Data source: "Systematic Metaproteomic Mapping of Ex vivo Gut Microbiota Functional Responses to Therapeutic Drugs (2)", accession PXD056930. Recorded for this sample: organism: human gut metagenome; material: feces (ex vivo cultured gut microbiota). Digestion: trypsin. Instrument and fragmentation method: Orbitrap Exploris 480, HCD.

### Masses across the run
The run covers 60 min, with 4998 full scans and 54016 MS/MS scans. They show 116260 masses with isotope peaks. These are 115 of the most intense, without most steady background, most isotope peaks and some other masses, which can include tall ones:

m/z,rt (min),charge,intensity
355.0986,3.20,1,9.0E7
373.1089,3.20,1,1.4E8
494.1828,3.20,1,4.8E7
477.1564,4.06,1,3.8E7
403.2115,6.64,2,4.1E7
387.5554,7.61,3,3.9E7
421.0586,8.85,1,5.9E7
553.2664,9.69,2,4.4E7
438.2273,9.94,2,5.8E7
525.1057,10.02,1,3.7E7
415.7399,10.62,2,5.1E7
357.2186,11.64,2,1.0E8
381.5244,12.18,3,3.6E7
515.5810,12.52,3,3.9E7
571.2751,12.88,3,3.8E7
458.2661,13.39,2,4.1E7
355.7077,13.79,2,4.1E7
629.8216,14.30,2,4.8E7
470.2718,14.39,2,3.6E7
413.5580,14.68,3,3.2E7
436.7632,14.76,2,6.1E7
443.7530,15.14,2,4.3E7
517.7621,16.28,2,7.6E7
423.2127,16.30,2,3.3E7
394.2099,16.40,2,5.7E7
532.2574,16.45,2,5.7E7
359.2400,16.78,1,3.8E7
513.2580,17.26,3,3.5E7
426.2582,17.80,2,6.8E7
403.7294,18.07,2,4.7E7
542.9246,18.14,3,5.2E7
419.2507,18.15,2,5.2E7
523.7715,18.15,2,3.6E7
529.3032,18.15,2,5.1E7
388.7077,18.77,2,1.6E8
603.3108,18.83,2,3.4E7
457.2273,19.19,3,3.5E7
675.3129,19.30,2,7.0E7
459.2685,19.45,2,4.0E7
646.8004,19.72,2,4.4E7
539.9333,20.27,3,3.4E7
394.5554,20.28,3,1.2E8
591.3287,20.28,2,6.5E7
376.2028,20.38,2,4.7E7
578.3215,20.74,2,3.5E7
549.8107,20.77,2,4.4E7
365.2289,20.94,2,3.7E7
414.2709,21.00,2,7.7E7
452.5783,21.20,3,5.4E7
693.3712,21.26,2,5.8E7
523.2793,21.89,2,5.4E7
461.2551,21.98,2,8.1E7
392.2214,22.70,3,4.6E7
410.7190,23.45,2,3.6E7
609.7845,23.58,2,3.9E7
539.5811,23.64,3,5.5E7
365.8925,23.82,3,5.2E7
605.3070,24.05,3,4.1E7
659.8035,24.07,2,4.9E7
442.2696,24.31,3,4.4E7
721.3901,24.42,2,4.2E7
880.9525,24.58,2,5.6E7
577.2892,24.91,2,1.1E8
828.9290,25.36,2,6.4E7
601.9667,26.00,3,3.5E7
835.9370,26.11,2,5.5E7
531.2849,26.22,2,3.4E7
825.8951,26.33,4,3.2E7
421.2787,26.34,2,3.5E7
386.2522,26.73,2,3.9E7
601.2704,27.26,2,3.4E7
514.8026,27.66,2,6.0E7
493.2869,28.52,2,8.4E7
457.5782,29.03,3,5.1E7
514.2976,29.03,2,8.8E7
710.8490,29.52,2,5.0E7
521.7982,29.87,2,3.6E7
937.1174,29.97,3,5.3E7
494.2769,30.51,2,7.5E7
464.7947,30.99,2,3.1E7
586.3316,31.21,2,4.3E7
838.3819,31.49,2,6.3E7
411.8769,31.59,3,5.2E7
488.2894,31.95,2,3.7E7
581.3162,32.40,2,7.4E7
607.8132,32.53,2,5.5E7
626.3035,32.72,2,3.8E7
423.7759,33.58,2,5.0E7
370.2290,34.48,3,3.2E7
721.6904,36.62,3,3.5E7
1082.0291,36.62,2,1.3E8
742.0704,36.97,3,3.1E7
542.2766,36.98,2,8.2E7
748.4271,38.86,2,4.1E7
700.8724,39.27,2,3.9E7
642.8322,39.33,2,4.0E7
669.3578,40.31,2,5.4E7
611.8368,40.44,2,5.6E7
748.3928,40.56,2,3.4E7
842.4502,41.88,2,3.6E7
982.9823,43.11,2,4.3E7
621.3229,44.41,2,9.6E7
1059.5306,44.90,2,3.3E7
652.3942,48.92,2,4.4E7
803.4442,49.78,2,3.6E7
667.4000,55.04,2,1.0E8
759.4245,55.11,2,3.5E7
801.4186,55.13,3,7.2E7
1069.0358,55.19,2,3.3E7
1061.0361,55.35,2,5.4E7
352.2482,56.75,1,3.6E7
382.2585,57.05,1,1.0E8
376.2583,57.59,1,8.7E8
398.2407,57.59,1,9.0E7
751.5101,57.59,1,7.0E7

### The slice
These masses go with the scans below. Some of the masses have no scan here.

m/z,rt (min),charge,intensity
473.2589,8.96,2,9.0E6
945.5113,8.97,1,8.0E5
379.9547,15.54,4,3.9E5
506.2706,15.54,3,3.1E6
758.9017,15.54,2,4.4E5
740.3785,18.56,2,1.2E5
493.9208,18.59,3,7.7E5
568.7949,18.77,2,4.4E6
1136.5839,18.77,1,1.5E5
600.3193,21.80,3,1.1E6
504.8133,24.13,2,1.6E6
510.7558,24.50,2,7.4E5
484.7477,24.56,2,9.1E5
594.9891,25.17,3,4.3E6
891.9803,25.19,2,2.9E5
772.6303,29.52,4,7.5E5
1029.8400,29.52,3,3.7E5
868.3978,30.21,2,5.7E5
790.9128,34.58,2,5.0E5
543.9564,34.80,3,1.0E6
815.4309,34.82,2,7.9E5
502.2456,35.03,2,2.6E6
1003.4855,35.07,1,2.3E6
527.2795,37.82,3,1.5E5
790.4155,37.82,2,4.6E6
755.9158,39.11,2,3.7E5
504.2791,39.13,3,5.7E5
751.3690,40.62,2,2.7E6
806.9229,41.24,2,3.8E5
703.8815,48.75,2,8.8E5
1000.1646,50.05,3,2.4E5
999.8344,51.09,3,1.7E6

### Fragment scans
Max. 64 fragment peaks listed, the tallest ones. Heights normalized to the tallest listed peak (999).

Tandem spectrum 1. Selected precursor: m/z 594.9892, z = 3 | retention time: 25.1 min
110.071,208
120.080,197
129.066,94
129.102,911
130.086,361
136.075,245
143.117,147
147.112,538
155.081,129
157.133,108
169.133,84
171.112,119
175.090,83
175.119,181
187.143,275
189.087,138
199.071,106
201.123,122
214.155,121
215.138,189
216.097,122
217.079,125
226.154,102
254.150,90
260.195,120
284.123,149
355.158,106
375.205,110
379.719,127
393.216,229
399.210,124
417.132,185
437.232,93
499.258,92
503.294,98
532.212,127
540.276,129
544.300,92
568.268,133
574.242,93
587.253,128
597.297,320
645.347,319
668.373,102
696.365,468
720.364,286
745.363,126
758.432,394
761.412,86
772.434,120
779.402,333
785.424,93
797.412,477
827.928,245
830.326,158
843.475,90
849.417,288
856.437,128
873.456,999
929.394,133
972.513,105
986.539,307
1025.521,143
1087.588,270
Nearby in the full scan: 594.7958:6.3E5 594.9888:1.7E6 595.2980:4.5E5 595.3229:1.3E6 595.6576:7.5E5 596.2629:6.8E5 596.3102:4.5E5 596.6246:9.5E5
Peptide call: KPGEAGGVTIDLNRPMK (almost certain, 99%)
Explained peaks: AG internal 129.07, y1-18 129.10, y1-17 130.09, y1 147.11, PG internal 155.08, TI-28 internal 187.14, VT internal 201.12, TI internal 215.14, b2 226.15, PGE internal 284.12, PGEA internal 355.16, y3 375.21, y6^2+ 379.72, b9^2+ 399.21, y7^2+ 437.23, DLNR internal 499.26, b6 540.28, y9^2+ 544.30, b7 597.30, y5 645.35, a8 668.37, b8 696.37, y6 758.43, y15^2+ 779.40, b9 797.41, y16^2+ 827.93, y7-17 856.44, y7 873.46, y8 986.54, b11 1025.52, y9 1087.59

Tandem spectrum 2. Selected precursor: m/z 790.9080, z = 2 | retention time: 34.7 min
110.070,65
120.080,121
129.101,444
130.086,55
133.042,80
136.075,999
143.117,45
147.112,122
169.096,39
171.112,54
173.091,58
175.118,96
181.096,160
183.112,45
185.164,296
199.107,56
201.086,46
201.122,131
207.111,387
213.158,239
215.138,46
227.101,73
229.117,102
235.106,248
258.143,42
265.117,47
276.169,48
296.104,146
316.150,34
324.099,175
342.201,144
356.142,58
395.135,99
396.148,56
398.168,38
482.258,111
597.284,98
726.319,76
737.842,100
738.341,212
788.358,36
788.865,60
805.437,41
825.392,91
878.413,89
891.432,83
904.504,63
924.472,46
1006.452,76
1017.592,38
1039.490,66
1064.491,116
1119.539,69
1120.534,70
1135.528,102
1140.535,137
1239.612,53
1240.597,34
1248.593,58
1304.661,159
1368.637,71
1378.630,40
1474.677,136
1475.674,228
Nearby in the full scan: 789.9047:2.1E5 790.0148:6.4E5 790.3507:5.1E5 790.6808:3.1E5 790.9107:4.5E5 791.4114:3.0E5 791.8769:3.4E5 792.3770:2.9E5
Peptide call: LVEVTDVVEN(+0.98)STFK (almost certain, 99%)
Explained peaks: immonium F 120.08, y1-18 129.10, y1-17 130.09, y1 147.11, a2 185.16, b2 213.16, y2-18 276.17, VTD internal 316.15, b3 342.20, y4 482.26, y5 597.28, y6 726.32, y7 825.39, y8 924.47, y9 1039.49, y10 1140.54, y11 1239.61, y12 1368.64

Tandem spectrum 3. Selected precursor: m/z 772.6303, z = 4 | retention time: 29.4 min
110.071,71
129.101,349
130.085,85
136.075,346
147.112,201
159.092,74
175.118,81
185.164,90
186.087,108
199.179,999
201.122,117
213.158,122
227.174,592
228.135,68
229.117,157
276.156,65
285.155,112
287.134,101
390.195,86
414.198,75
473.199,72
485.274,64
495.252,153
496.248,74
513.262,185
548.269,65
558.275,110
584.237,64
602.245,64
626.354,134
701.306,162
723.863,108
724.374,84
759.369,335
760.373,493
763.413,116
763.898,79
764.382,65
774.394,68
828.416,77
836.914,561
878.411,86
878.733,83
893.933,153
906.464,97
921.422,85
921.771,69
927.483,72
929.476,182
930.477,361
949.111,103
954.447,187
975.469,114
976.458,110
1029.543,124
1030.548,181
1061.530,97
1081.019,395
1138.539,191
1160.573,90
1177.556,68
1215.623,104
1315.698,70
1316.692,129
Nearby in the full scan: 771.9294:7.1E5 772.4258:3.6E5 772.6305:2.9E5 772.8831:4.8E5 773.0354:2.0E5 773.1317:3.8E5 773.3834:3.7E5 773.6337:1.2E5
Peptide call: LIVENDKDPNYNPELRPTTGSWSANEK (almost certain, 99%)
Explained peaks: y1-18 129.10, y1-17 130.09, immonium Y 136.08, y1 147.11, immonium W 159.09, IV-28 internal 185.16, AN internal 186.09, a2 199.18, VE-28 internal 201.12, IV internal 213.16, b2 227.17, VE internal 229.12, y2 276.16, y3 390.20, NDKD internal 473.20, y5 548.27, y15^3+ 558.28, y13^2+ 723.86, y20^3+ 759.37, y15-17^2+ 828.42, y15^2+ 836.91, y8 878.41, y16^2+ 893.93, y24^3+ 921.42, b8 927.48, y25^3+ 954.45, y17^2+ 975.47, y19^2+ 1081.02, y20^2+ 1138.54, y11 1177.56

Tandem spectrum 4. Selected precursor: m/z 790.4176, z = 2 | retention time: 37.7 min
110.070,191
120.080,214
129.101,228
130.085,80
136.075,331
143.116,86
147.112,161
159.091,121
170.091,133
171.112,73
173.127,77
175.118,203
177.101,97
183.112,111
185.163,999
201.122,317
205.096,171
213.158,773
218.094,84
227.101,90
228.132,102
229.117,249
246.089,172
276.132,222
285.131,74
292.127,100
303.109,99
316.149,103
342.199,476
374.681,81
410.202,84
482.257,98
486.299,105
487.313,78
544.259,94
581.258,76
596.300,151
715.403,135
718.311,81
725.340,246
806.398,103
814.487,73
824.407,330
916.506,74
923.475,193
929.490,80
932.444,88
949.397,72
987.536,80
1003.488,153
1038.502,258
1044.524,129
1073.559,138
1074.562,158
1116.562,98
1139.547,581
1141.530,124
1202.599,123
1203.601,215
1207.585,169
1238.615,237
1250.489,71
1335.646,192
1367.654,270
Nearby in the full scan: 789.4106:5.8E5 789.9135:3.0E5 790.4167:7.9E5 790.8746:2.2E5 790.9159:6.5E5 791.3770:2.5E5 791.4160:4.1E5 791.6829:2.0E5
Against scan 2, the neutral mass is about 0.98 Da lighter. Recurring here: scan 2's b2, b3, y1 and y4. Shifted by that mass: that scan's y5 to 596.30, y6 to 725.34, y7 to 824.41, y8 to 923.48, y9 to 1038.50.
Peptide call: LVEVTDVVENSTFK (almost certain, 99%)
Explained peaks: immonium F 120.08, y1-18 129.10, y1-17 130.09, y1 147.11, VT-28 internal 173.13, VT-18 internal 183.11, a2 185.16, VT internal 201.12, b2 213.16, VE internal 229.12, VTD internal 316.15, b3 342.20, y4 482.26, y5 596.30, y6 725.34, y7-18 806.40, y7 824.41, y8 923.48, y9 1038.50, y10 1139.55, y11 1238.62, y12 1367.65

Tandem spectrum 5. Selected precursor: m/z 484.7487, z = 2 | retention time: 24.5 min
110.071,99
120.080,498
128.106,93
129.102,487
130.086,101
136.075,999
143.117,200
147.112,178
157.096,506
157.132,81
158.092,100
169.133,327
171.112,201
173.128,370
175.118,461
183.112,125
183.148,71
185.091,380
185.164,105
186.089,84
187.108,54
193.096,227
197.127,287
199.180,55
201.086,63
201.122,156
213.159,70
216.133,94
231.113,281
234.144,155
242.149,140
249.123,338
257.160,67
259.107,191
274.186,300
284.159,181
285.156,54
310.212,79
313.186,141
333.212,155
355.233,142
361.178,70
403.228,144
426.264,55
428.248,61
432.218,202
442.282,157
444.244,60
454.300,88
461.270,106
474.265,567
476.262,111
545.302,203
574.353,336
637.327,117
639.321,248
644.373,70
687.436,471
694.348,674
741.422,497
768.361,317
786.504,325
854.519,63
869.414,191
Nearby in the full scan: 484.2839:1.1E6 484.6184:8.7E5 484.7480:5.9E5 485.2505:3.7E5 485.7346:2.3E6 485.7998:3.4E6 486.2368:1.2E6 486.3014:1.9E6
Peptide call: VTEYGLMR (almost certain, 99%)
Explained peaks: immonium Y 136.08, y1-17 158.09, a2 173.13, y1 175.12, b2-18 183.11, b2 201.12, y4 476.26, y5 639.32, y6 768.36, y7 869.41
Apparently also in the isolation window: VANPSKIPVIAGER, 3+, precursor 484.28. Ions: b2 171.11, b3 285.16, y4 432.22, y5 545.30, y6 644.37, y7 741.42

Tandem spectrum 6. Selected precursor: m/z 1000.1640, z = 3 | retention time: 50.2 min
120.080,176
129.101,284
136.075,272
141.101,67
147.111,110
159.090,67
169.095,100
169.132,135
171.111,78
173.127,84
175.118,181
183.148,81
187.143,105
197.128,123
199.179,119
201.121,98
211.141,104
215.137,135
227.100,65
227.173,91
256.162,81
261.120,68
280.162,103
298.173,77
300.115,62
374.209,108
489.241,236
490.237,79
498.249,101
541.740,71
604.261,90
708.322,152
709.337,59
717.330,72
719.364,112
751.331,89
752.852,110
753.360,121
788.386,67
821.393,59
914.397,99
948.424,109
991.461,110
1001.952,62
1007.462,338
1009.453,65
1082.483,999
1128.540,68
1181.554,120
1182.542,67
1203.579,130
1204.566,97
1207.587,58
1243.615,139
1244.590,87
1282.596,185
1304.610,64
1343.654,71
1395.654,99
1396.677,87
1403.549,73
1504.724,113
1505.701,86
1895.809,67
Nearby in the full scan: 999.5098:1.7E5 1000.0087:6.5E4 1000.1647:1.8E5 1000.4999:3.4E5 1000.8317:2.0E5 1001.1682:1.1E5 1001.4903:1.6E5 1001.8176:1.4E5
Peptide call: KTAEDYLGEPVTEAVITVPAYFN(+0.98)DAQR (almost certain, 99%)
Explained peaks: immonium F 120.08, immonium Y 136.08, PA-28 internal 141.10, PA internal 169.10, PV-28 internal 169.13, LG internal 171.11, VT-28 internal 173.13, y1 175.12, IT-28 internal 187.14, PV internal 197.13, VT internal 201.12, IT internal 215.14, EP internal 227.10, PVT-18 internal 280.16, PVT internal 298.17, y3 374.21, y4 489.24, PVTEA internal 498.25, y9^2+ 541.74, y5 604.26, b6 708.32, b13^2+ 717.33, y6 751.33, b14^2+ 752.85, b14^2+ 13C 753.36, b7 821.39, y7 914.40, b9 1007.46, y9 1082.48, y10 1181.55, b11 1203.58, y11 1282.60, b24-17^2+ 1304.61, y12 1395.65, b14 1504.72

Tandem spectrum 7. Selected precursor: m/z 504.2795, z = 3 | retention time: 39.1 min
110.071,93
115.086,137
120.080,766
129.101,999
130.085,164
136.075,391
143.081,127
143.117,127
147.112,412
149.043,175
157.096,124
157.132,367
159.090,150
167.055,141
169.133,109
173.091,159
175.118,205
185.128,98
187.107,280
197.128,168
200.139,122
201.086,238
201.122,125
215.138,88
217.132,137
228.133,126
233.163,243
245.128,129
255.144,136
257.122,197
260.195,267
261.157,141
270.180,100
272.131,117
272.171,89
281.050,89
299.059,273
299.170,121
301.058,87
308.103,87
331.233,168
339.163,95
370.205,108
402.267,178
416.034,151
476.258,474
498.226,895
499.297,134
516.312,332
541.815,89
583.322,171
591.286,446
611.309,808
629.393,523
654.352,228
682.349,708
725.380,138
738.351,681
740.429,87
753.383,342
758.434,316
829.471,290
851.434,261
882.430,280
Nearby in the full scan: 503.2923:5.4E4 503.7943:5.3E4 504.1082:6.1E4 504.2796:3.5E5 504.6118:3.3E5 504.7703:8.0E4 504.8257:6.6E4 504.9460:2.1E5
Peptide call: DRPELAAELNAALK (almost certain, 99%)
Explained peaks: y1-18 129.10, y1-17 130.09, y1 147.11, NAA internal 257.12, y2 260.20, b2 272.13, LNA internal 299.17, y3 331.23, LNAA internal 370.21, y4 402.27, b4 498.23, y5 516.31, b5 611.31, y6 629.39, a6 654.35, b6 682.35, y7-18 740.43, b7 753.38, y7 758.43, y8 829.47, b8 882.43

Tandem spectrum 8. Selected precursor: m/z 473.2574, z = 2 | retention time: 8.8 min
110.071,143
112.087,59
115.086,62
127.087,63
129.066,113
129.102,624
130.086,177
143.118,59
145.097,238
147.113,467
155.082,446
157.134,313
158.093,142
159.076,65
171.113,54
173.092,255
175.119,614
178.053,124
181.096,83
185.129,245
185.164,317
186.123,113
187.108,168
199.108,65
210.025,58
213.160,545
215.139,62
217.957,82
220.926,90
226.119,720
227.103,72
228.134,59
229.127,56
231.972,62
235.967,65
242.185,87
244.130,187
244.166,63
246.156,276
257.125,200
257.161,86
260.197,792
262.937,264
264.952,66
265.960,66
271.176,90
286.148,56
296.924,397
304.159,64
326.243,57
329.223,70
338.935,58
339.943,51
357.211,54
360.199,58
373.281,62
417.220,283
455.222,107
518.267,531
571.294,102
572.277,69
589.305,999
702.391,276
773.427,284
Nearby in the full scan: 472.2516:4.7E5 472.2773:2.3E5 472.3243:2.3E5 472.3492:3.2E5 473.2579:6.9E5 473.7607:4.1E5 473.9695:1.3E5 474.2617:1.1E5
Peptide call: ATAIATGGAGR (almost certain, 98%)
Explained peaks: immonium R-17 112.09, GA internal 129.07, a2 145.10, b2-18 155.08, AI-28 internal 157.13, y1-17 158.09, TG internal 159.08, b2 173.09, y1 175.12, AI internal 185.13, b3-18 226.12, b3 244.13, y3-17 286.15, b4 357.21, y4 360.20, y5 417.22, y6 518.27, y7-18 571.29, y7-17 572.28, y7 589.31, y8 702.39, y9 773.43

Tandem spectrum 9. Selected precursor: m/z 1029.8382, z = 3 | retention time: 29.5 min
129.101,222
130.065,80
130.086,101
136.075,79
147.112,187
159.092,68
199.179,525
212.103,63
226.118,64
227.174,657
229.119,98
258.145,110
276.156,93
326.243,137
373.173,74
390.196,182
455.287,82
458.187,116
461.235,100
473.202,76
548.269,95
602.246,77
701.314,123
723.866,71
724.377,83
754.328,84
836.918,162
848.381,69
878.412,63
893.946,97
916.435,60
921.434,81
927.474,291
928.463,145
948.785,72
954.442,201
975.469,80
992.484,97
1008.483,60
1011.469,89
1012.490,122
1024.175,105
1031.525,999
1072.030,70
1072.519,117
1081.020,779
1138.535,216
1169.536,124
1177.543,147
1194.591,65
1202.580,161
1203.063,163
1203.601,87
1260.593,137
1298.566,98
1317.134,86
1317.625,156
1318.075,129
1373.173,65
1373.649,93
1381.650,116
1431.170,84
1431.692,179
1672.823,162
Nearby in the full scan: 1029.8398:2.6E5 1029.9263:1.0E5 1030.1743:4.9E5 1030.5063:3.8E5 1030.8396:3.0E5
Same neutral mass as scan 3, in a different charge state and at about the same time. Recurring here: scan 3's y8, y11, y13^2+, y15^2+, y16^2+, y17^2+, y19^2+ and y20^2+.
Peptide call: LIVENDKDPNYNPELRPTTGSWSANEK (almost certain, 99%)
Explained peaks: y1-18 129.10, y1-17 130.09, immonium Y 136.08, y1 147.11, immonium W 159.09, a2 199.18, PN internal 212.10, b2 227.17, VE internal 229.12, y2-18 258.15, y2 276.16, b3 326.24, y3-17 373.17, y3 390.20, b4 455.29, VEND internal 458.19, y4 461.24, NDKD internal 473.20, y5 548.27, y13^2+ 723.87, y15^2+ 836.92, y8 878.41, y16^2+ 893.95, b8 927.47, y17^2+ 975.47, precursor-17^3+ 1024.18, y19-18^2+ 1072.03, y19-17^2+ 1072.52, y19^2+ 1081.02, y20^2+ 1138.54, y11 1177.54, y21^2+ 1202.58, y23^2+ 1317.13, y23^2+ 13C 1317.63, y24^2+ 1381.65, y25^2+ 1431.17, y15 1672.82

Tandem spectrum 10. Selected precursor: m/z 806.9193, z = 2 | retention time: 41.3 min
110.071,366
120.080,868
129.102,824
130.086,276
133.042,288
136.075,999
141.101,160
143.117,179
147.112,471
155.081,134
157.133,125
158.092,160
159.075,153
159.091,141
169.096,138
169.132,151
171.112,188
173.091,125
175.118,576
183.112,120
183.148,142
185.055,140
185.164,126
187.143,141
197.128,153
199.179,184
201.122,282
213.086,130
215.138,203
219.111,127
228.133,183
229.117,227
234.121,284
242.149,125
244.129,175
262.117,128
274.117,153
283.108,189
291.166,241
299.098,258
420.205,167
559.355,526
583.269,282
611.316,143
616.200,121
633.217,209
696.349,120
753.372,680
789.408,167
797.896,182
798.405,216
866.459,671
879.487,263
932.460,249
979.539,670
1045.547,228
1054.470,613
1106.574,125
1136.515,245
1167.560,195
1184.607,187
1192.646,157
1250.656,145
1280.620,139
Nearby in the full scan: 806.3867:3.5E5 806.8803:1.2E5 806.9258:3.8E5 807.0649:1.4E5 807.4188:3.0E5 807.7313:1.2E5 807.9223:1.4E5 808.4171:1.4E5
Peptide call: SN(-17.03)NIRIEEDLLGTR (about even, 60%) or SNN(-17.03)IRIEEDLLGTR (less likely, 15%)
Explained peaks (top candidate): y1-17 158.09, y1 175.12, b2 185.06, b3 299.10, y5 559.36, precursor-17^2+ 798.41, y8 932.46, y9 1045.55, b9 1054.47, b10 1167.56

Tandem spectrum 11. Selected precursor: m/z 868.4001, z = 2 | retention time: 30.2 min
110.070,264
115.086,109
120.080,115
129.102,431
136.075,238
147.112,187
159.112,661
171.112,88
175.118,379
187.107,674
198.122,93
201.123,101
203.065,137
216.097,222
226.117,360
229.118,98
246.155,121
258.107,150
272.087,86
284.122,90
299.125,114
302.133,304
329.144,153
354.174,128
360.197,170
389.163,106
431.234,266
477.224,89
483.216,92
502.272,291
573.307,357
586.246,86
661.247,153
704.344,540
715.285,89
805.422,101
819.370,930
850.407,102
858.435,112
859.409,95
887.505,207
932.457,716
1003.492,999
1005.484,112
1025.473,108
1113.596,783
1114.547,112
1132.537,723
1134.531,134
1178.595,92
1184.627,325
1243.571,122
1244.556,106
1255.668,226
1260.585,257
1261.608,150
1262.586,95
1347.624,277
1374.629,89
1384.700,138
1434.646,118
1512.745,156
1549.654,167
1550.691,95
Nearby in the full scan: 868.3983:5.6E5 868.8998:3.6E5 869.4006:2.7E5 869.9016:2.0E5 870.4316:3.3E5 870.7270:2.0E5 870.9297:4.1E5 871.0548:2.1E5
Peptide call: SVDSSQEALDMAAANAR (almost certain, 99%)
Explained peaks: a2 159.11, y1 175.12, b2 187.11, LD-28 internal 201.12, DS internal 203.07, SQ internal 216.10, LD internal 229.12, y2 246.16, QE internal 258.11, b3-18 284.12, b3 302.13, QEA internal 329.14, y3 360.20, b4 389.16, y4 431.23, y5 502.27, y6 573.31, b6-18 586.25, y7 704.34, b7-18 715.29, y8 819.37, y9 932.46, y10 1003.49, y11 1132.54, y12-17 1243.57, y12 1260.59, y13 1347.62, y14 1434.65

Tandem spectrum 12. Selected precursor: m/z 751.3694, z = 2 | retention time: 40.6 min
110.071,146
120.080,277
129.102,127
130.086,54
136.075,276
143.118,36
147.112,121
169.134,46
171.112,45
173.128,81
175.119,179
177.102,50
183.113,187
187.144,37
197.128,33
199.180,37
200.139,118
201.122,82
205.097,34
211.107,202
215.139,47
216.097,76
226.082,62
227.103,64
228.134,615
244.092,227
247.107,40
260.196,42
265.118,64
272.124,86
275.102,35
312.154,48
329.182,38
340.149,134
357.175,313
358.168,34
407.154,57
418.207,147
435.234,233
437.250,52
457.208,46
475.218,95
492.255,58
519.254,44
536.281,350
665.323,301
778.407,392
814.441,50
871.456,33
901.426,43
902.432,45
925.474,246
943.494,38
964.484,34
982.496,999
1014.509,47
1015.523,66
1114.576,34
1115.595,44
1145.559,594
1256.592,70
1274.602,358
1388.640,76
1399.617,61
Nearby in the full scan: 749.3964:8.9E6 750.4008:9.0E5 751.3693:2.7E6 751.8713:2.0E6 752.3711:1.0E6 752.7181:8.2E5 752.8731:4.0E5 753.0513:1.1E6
Peptide call: LNEYGFLETPYR (almost certain, 99%)
Explained peaks: immonium F 120.08, immonium Y 136.08, y1 175.12, GF-28 internal 177.10, a2 200.14, GF internal 205.10, b2-17 211.11, NE-28 internal 216.10, NE-18 internal 226.08, b2 228.13, NE internal 244.09, a3 329.18, b3-17 340.15, b3 357.18, NEY internal 407.15, y3-17 418.21, y3 435.23, y4-17 519.25, y4 536.28, y5 665.32, y6 778.41, y7 925.47, y8-18 964.48, y8 982.50, y9 1145.56, y10-18 1256.59, y10 1274.60, y11 1388.64

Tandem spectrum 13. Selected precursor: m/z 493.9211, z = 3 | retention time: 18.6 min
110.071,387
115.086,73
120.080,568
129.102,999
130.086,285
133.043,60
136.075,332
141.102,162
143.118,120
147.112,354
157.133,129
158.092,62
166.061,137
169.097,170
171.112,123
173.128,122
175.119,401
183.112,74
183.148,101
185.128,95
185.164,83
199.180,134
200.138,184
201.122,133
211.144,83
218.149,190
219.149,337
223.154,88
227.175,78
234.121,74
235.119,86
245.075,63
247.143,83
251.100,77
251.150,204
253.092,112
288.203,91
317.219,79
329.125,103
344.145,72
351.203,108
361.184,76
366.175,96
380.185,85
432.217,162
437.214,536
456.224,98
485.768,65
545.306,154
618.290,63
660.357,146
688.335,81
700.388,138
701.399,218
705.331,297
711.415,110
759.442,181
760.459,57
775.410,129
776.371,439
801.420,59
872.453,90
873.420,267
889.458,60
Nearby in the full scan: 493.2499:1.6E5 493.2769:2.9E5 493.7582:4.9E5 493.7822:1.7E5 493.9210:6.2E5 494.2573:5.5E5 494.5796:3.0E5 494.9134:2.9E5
Peptide call: LHDYYKDEVVAK (almost certain, 99%)
Explained peaks: immonium H 110.07, y1-18 129.10, y1-17 130.09, immonium Y 136.08, y1 147.11, y2-18 200.14, y2-17 201.12, y2 218.15, a2 223.15, b2 251.15, y3 317.22, DEV internal 344.15, b3 366.18, y11^3+ 456.22, y6 660.36
Apparently also in the isolation window: IPAC(+57.02)IAGER, 2+, precursor 493.76. Ions: y1 175.12, b2 211.14, y3 361.18, y4 432.22, y5 545.31, y6 705.33, y7 776.37, y8 873.42

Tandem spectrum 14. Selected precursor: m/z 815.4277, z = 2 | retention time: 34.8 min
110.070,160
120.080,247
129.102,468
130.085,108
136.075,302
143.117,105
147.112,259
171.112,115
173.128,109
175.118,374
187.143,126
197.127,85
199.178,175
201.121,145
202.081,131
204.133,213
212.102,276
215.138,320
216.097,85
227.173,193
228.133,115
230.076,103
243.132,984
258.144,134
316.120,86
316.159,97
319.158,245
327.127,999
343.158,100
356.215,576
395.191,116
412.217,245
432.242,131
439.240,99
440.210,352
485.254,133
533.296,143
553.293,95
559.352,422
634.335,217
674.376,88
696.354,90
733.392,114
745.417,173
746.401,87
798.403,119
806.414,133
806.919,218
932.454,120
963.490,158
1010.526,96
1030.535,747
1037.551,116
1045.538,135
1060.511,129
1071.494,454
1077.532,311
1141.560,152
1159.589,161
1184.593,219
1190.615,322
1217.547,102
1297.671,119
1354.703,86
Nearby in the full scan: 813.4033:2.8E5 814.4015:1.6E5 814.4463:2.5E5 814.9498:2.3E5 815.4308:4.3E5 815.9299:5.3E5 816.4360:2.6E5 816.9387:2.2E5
Peptide call: SNNIRIEEDLLGTR (almost certain, 99%)
Explained peaks: y1 175.12, b2 202.08, b3 316.12, y3-17 316.16, y5 559.35, y6 674.38, precursor-18^2+ 806.41, precursor-17^2+ 806.92, y8 932.45, y9 1045.54, b9 1071.49, b10 1184.59, b11 1297.67, b12 1354.70

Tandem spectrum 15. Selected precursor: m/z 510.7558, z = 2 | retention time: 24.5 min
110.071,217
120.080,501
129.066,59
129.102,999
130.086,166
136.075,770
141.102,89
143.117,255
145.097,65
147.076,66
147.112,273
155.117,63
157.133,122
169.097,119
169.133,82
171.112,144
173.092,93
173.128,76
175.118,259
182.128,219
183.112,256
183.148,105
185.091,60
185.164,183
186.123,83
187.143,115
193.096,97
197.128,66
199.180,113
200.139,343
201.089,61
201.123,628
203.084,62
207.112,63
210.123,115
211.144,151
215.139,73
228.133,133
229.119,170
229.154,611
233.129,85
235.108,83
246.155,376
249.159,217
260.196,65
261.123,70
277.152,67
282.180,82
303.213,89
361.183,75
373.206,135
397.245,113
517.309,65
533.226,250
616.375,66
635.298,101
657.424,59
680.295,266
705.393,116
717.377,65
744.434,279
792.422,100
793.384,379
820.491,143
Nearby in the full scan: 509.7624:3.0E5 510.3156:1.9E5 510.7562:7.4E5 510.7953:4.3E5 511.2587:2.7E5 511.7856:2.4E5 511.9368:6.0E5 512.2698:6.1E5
Peptide call: QVLFGDDAR (highly likely, 90%)
Explained peaks: immonium F 120.08, y1 175.12, a2 200.14, b2-18 210.12, b2 228.13, y2 246.16, y3 361.18, y5 533.23, y6 680.30, y7 793.38

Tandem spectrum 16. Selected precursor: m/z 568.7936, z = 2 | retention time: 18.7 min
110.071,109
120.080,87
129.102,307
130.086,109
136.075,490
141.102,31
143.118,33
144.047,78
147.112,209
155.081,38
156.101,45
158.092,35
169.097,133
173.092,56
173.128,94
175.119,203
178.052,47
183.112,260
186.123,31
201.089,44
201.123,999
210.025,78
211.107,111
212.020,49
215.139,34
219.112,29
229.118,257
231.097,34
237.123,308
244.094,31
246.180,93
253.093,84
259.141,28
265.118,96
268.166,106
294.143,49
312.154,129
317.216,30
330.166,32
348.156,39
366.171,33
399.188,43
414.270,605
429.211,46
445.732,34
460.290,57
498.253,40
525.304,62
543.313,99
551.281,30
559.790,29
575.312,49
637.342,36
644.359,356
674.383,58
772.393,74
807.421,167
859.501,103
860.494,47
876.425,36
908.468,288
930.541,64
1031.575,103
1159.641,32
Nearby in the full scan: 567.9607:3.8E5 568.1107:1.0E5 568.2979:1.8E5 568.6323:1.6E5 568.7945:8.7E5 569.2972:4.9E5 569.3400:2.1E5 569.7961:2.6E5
Peptide call: EVTYTEPAVK (almost certain, 99%)
Explained peaks: y1-18 129.10, y1-17 130.09, immonium Y 136.08, PA-28 internal 141.10, y1 147.11, PA internal 169.10, a2 201.12, b2-18 211.11, b2 229.12, TE internal 231.10, TY-28 internal 237.12, y2 246.18, TY internal 265.12, PAV internal 268.17, b3-18 312.15, y3 317.22, b3 330.17, TEPA internal 399.19, y4 414.27, y8-18^2+ 445.73, y5-18 525.30, y5 543.31, precursor-18^2+ 559.79, y6 644.36, y7 807.42, y8 908.47

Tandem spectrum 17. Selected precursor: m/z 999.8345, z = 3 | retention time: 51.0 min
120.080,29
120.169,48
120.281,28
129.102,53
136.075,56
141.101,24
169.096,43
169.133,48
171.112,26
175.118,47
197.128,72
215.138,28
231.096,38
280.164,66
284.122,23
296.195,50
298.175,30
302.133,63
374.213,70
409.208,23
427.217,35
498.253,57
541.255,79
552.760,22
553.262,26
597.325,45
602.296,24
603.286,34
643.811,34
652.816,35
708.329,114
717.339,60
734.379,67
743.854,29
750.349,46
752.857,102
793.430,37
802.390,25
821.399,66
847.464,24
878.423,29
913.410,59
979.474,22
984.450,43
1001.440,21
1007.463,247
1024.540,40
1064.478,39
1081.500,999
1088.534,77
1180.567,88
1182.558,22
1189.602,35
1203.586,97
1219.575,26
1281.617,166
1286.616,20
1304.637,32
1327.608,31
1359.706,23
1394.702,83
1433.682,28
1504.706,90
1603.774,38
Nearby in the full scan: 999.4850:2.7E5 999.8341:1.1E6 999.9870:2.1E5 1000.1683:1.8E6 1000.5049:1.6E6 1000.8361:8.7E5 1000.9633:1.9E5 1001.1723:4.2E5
Against scan 6, the neutral mass is about 0.99 Da lighter. Recurring here: scan 6's b7, b9, b11, b13^2+, b14, b14^2+, y1 and y3. Moved by the same mass, divided by the ion's charge: that scan's y5 to 603.29, y6 to 750.35, y7 to 913.41, y9 to 1081.50, y9^2+ to 541.26.
Peptide call: KTAEDYLGEPVTEAVITVPAYFNDAQR (almost certain, 99%)
Explained peaks: immonium F 120.08, immonium Y 136.08, PA-28 internal 141.10, PA internal 169.10, PV-28 internal 169.13, LG internal 171.11, y1 175.12, PV internal 197.13, IT internal 215.14, TE internal 231.10, PVT-18 internal 280.16, GEP internal 284.12, PVT internal 298.18, TAE internal 302.13, y3 374.21, EPVT internal 427.22, PVTEA internal 498.25, y9^2+ 541.26, b10^2+ 552.76, b10^2+ 13C 553.26, PVTEAV internal 597.33, b11^2+ 602.30, y5 603.29, b12-18^2+ 643.81, b12^2+ 652.82, b13^2+ 717.34, b14-18^2+ 743.85, y6 750.35, b14^2+ 752.86, b15^2+ 802.39, b7 821.40, b8 878.42, y7 913.41, a9 979.47, y8 984.45, b9 1007.46, y9-17 1064.48, y9 1081.50, y10 1180.57, b11 1203.59, y11 1281.62, b12-18 1286.62, b12 1304.64, y12 1394.70, b13 1433.68, b14 1504.71, b15 1603.77

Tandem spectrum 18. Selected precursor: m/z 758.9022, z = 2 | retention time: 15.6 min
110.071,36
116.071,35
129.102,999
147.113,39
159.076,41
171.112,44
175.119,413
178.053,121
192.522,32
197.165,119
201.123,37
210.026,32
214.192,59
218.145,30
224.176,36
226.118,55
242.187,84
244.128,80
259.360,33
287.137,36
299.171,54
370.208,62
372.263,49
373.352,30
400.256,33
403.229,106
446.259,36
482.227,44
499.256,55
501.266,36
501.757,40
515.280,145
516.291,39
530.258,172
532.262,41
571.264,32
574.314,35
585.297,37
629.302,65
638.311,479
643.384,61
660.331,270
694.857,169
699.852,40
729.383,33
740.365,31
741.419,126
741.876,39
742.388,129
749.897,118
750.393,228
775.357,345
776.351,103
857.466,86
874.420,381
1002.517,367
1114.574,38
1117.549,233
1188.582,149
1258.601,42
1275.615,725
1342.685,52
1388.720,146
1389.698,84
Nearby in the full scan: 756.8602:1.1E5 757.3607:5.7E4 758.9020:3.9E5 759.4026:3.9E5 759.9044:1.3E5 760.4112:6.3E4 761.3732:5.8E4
Peptide call: KISADKVDQEVER (almost certain, 99%)
Explained peaks: SA internal 159.08, y1 175.12, IS internal 201.12, a2 214.19, b2-18 224.18, b2 242.19, DK internal 244.13, y2-17 287.14, b4 400.26, y3 403.23, y8^2+ 501.76, b5 515.28, y11-18^2+ 629.30, y11^2+ 638.31, b6 643.38, y5 660.33, y12^2+ 694.86, precursor-18^2+ 749.90, precursor-17^2+ 750.39, y6 775.36, b8 857.47, y7 874.42, y8 1002.52, b10 1114.57, y9 1117.55, y10 1188.58, y11-17 1258.60, y11 1275.62, b12 1342.69

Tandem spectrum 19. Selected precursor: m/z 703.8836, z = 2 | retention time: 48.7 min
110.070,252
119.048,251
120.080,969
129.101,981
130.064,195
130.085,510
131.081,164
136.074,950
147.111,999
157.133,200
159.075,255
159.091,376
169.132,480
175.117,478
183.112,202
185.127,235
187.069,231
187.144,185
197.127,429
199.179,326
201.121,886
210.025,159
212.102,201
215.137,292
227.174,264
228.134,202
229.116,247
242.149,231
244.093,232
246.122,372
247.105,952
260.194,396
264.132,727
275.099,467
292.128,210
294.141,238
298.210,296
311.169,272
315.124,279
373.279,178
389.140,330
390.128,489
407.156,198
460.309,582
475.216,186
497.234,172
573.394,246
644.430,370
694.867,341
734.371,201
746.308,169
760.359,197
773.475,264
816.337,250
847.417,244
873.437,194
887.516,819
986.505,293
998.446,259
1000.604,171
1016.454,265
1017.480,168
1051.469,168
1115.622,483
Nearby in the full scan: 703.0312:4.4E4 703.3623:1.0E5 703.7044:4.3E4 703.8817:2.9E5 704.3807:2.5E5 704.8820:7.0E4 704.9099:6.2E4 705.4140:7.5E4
Peptide call: QYDINEAISLLK (almost certain, 99%)
Explained peaks: y1-18 129.10, y1-17 130.09, immonium Y 136.07, y1 147.11, AI-28 internal 157.13, IS-18 internal 183.11, AI internal 185.13, LL-28 internal 199.18, IS internal 201.12, LL internal 227.17, IN internal 228.13, DI internal 229.12, NE internal 244.09, y2 260.19, a2 264.13, b2-17 275.10, b2 292.13, y3 373.28, b3-18 389.14, b3-17 390.13, b3 407.16, y4 460.31, y5 573.39, y6 644.43, precursor-18^2+ 694.87, b6-17 746.31, y7 773.48, b7-18 816.34, y8 887.52, y9 1000.60, b9-18 1016.45, y10 1115.62

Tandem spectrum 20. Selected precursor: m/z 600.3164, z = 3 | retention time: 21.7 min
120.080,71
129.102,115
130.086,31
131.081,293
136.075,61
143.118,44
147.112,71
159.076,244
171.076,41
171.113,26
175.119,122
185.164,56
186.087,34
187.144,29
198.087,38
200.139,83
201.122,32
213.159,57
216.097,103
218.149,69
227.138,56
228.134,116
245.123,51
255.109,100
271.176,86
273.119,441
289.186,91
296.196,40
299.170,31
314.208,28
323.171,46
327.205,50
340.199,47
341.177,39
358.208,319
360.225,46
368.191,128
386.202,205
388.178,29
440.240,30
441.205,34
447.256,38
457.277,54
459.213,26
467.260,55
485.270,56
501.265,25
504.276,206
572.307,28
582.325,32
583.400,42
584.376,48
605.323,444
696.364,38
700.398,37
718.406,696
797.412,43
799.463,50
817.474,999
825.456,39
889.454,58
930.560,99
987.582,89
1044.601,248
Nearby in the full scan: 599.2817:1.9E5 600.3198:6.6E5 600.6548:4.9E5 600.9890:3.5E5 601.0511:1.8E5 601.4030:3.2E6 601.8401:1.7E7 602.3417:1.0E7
Against scan 1, this peptide measures about 15.98 Da heavier. Recurring here: scan 1's b8, b9 and y1. Moved by the same mass: that scan's y7 to 889.45.
Peptide call: KPGEAGGVTIDLNRPM(+15.99)K (about even, 60%)
Explained peaks: y1-18 129.10, y1-17 130.09, y1 147.11, y3-64 327.21, b8 696.36, b9 797.41, y7-64 825.46, y7 889.45

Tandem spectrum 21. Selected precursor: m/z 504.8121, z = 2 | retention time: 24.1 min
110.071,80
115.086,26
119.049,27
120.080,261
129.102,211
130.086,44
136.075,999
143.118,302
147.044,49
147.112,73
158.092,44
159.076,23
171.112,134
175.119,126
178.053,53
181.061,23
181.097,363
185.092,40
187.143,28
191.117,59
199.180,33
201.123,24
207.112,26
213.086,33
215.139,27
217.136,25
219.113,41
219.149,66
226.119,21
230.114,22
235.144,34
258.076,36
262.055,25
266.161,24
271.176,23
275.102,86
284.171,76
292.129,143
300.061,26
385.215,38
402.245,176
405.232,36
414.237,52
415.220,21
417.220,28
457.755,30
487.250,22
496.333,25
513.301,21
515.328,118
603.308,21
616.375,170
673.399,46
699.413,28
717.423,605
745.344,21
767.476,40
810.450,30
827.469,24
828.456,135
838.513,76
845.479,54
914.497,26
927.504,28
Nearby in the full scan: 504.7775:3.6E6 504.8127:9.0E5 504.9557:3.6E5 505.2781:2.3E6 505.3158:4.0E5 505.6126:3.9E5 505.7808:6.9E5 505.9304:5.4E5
Peptide call: GIAGTILVHK (almost certain, 99%)
Explained peaks: immonium H 110.07, y1-18 129.10, y1-17 130.09, a2 143.12, y1 147.11, b2 171.11, y2-18 266.16, y2 284.17, b6 513.30, y7 767.48, y8 838.51
Apparently also in the isolation window: YQTTLGGLR, 2+, precursor 504.78. Ions: y1 175.12, b2 292.13, y4 402.25, y5 515.33, y6 616.38, y7 717.42, y8 845.48

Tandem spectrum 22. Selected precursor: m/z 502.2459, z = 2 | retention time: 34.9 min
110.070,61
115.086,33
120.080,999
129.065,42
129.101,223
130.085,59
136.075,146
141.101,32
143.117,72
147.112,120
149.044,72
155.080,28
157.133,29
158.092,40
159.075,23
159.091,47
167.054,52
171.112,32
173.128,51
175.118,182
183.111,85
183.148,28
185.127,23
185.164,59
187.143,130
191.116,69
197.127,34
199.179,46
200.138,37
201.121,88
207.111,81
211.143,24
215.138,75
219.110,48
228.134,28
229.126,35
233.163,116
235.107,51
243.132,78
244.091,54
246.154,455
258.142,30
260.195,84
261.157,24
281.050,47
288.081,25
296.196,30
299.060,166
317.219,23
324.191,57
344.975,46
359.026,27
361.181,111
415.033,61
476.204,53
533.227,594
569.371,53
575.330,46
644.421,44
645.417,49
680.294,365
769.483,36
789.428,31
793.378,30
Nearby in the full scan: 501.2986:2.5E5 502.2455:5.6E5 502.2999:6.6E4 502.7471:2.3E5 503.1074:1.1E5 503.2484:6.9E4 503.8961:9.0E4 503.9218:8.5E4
Compared with scan 15, this peptide measures about 17.02 Da lighter. The peaks in common include that scan's y1, y2, y3, y5, y6 and y7.
Peptide call: (-17.03)-QVLFGDDAR (almost certain, 99%)
Explained peaks: immonium F 120.08, y1-17 158.09, y1 175.12, a2 183.11, y2-17 229.13, LF-28 internal 233.16, y2 246.15, LF internal 261.16, GDD internal 288.08, a3 296.20, b3 324.19, y3 361.18, y4 476.20, y5 533.23, y6 680.29, y7 793.38

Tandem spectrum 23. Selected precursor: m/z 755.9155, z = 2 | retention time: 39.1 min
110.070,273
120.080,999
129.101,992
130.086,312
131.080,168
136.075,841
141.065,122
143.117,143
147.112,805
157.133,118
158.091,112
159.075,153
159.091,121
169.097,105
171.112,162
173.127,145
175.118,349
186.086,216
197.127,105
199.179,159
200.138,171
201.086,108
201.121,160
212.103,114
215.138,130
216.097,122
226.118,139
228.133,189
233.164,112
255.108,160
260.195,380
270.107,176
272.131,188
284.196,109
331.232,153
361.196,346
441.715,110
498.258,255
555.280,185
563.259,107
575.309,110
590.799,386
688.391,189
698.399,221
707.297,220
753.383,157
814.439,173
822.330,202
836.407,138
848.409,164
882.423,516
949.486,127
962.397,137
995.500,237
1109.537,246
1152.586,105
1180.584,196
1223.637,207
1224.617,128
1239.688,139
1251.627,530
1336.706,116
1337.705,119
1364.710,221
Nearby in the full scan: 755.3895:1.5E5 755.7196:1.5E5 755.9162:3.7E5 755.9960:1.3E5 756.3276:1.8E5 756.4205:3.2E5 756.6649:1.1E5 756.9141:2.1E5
The same neutral mass as scan 7, at another charge and at about the same time. Recurring here: scan 7's b2, b7, b8, y1, y2 and y3.
Peptide call: DRPELAAELNAALK (almost certain, 99%)
Explained peaks: y1-18 129.10, y1-17 130.09, y1 147.11, b2-17 255.11, y2 260.20, b2 272.13, y3 331.23, b8^2+ 441.72, b9^2+ 498.26, b10^2+ 555.28, b11^2+ 590.80, y13^2+ 698.40, b7 753.38, b8 882.42, b9 995.50, b10 1109.54, a11 1152.59, b11 1180.58, a12 1223.64, y12 1239.69, b12 1251.63, a13 1336.71, a13 13C 1337.71, b13 1364.71

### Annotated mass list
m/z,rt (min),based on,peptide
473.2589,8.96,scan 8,ATAIATGGAGR
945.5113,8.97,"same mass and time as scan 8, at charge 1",ATAIATGGAGR
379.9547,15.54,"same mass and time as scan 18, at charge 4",KISADKVDQEVER
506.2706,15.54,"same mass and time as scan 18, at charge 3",KISADKVDQEVER
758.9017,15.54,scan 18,KISADKVDQEVER
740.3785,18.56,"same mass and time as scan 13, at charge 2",LHDYYKDEVVAK
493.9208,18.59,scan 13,LHDYYKDEVVAK
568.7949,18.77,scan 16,EVTYTEPAVK
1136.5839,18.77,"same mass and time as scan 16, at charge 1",EVTYTEPAVK
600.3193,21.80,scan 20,KPGEAGGVTIDLNRPM(+15.99)K (uncertain)
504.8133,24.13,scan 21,GIAGTILVHK
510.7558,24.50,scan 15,QVLFGDDAR
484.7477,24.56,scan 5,VTEYGLMR
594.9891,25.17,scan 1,KPGEAGGVTIDLNRPMK
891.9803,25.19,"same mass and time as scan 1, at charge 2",KPGEAGGVTIDLNRPMK
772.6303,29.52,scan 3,LIVENDKDPNYNPELRPTTGSWSANEK
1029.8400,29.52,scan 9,LIVENDKDPNYNPELRPTTGSWSANEK
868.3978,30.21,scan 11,SVDSSQEALDMAAANAR
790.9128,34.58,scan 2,LVEVTDVVEN(+0.98)STFK
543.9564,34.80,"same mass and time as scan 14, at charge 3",SNNIRIEEDLLGTR
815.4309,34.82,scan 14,SNNIRIEEDLLGTR
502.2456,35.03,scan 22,(-17.03)-QVLFGDDAR
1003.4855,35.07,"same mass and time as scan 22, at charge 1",(-17.03)-QVLFGDDAR
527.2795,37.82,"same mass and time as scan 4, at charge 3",LVEVTDVVENSTFK
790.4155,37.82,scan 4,LVEVTDVVENSTFK
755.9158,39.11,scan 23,DRPELAAELNAALK
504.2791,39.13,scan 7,DRPELAAELNAALK
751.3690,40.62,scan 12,LNEYGFLETPYR
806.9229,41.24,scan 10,SN(-17.03)NIRIEEDLLGTR (uncertain)
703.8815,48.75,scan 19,QYDINEAISLLK
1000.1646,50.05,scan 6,KTAEDYLGEPVTEAVITVPAYFN(+0.98)DAQR
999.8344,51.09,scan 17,KTAEDYLGEPVTEAVITVPAYFNDAQR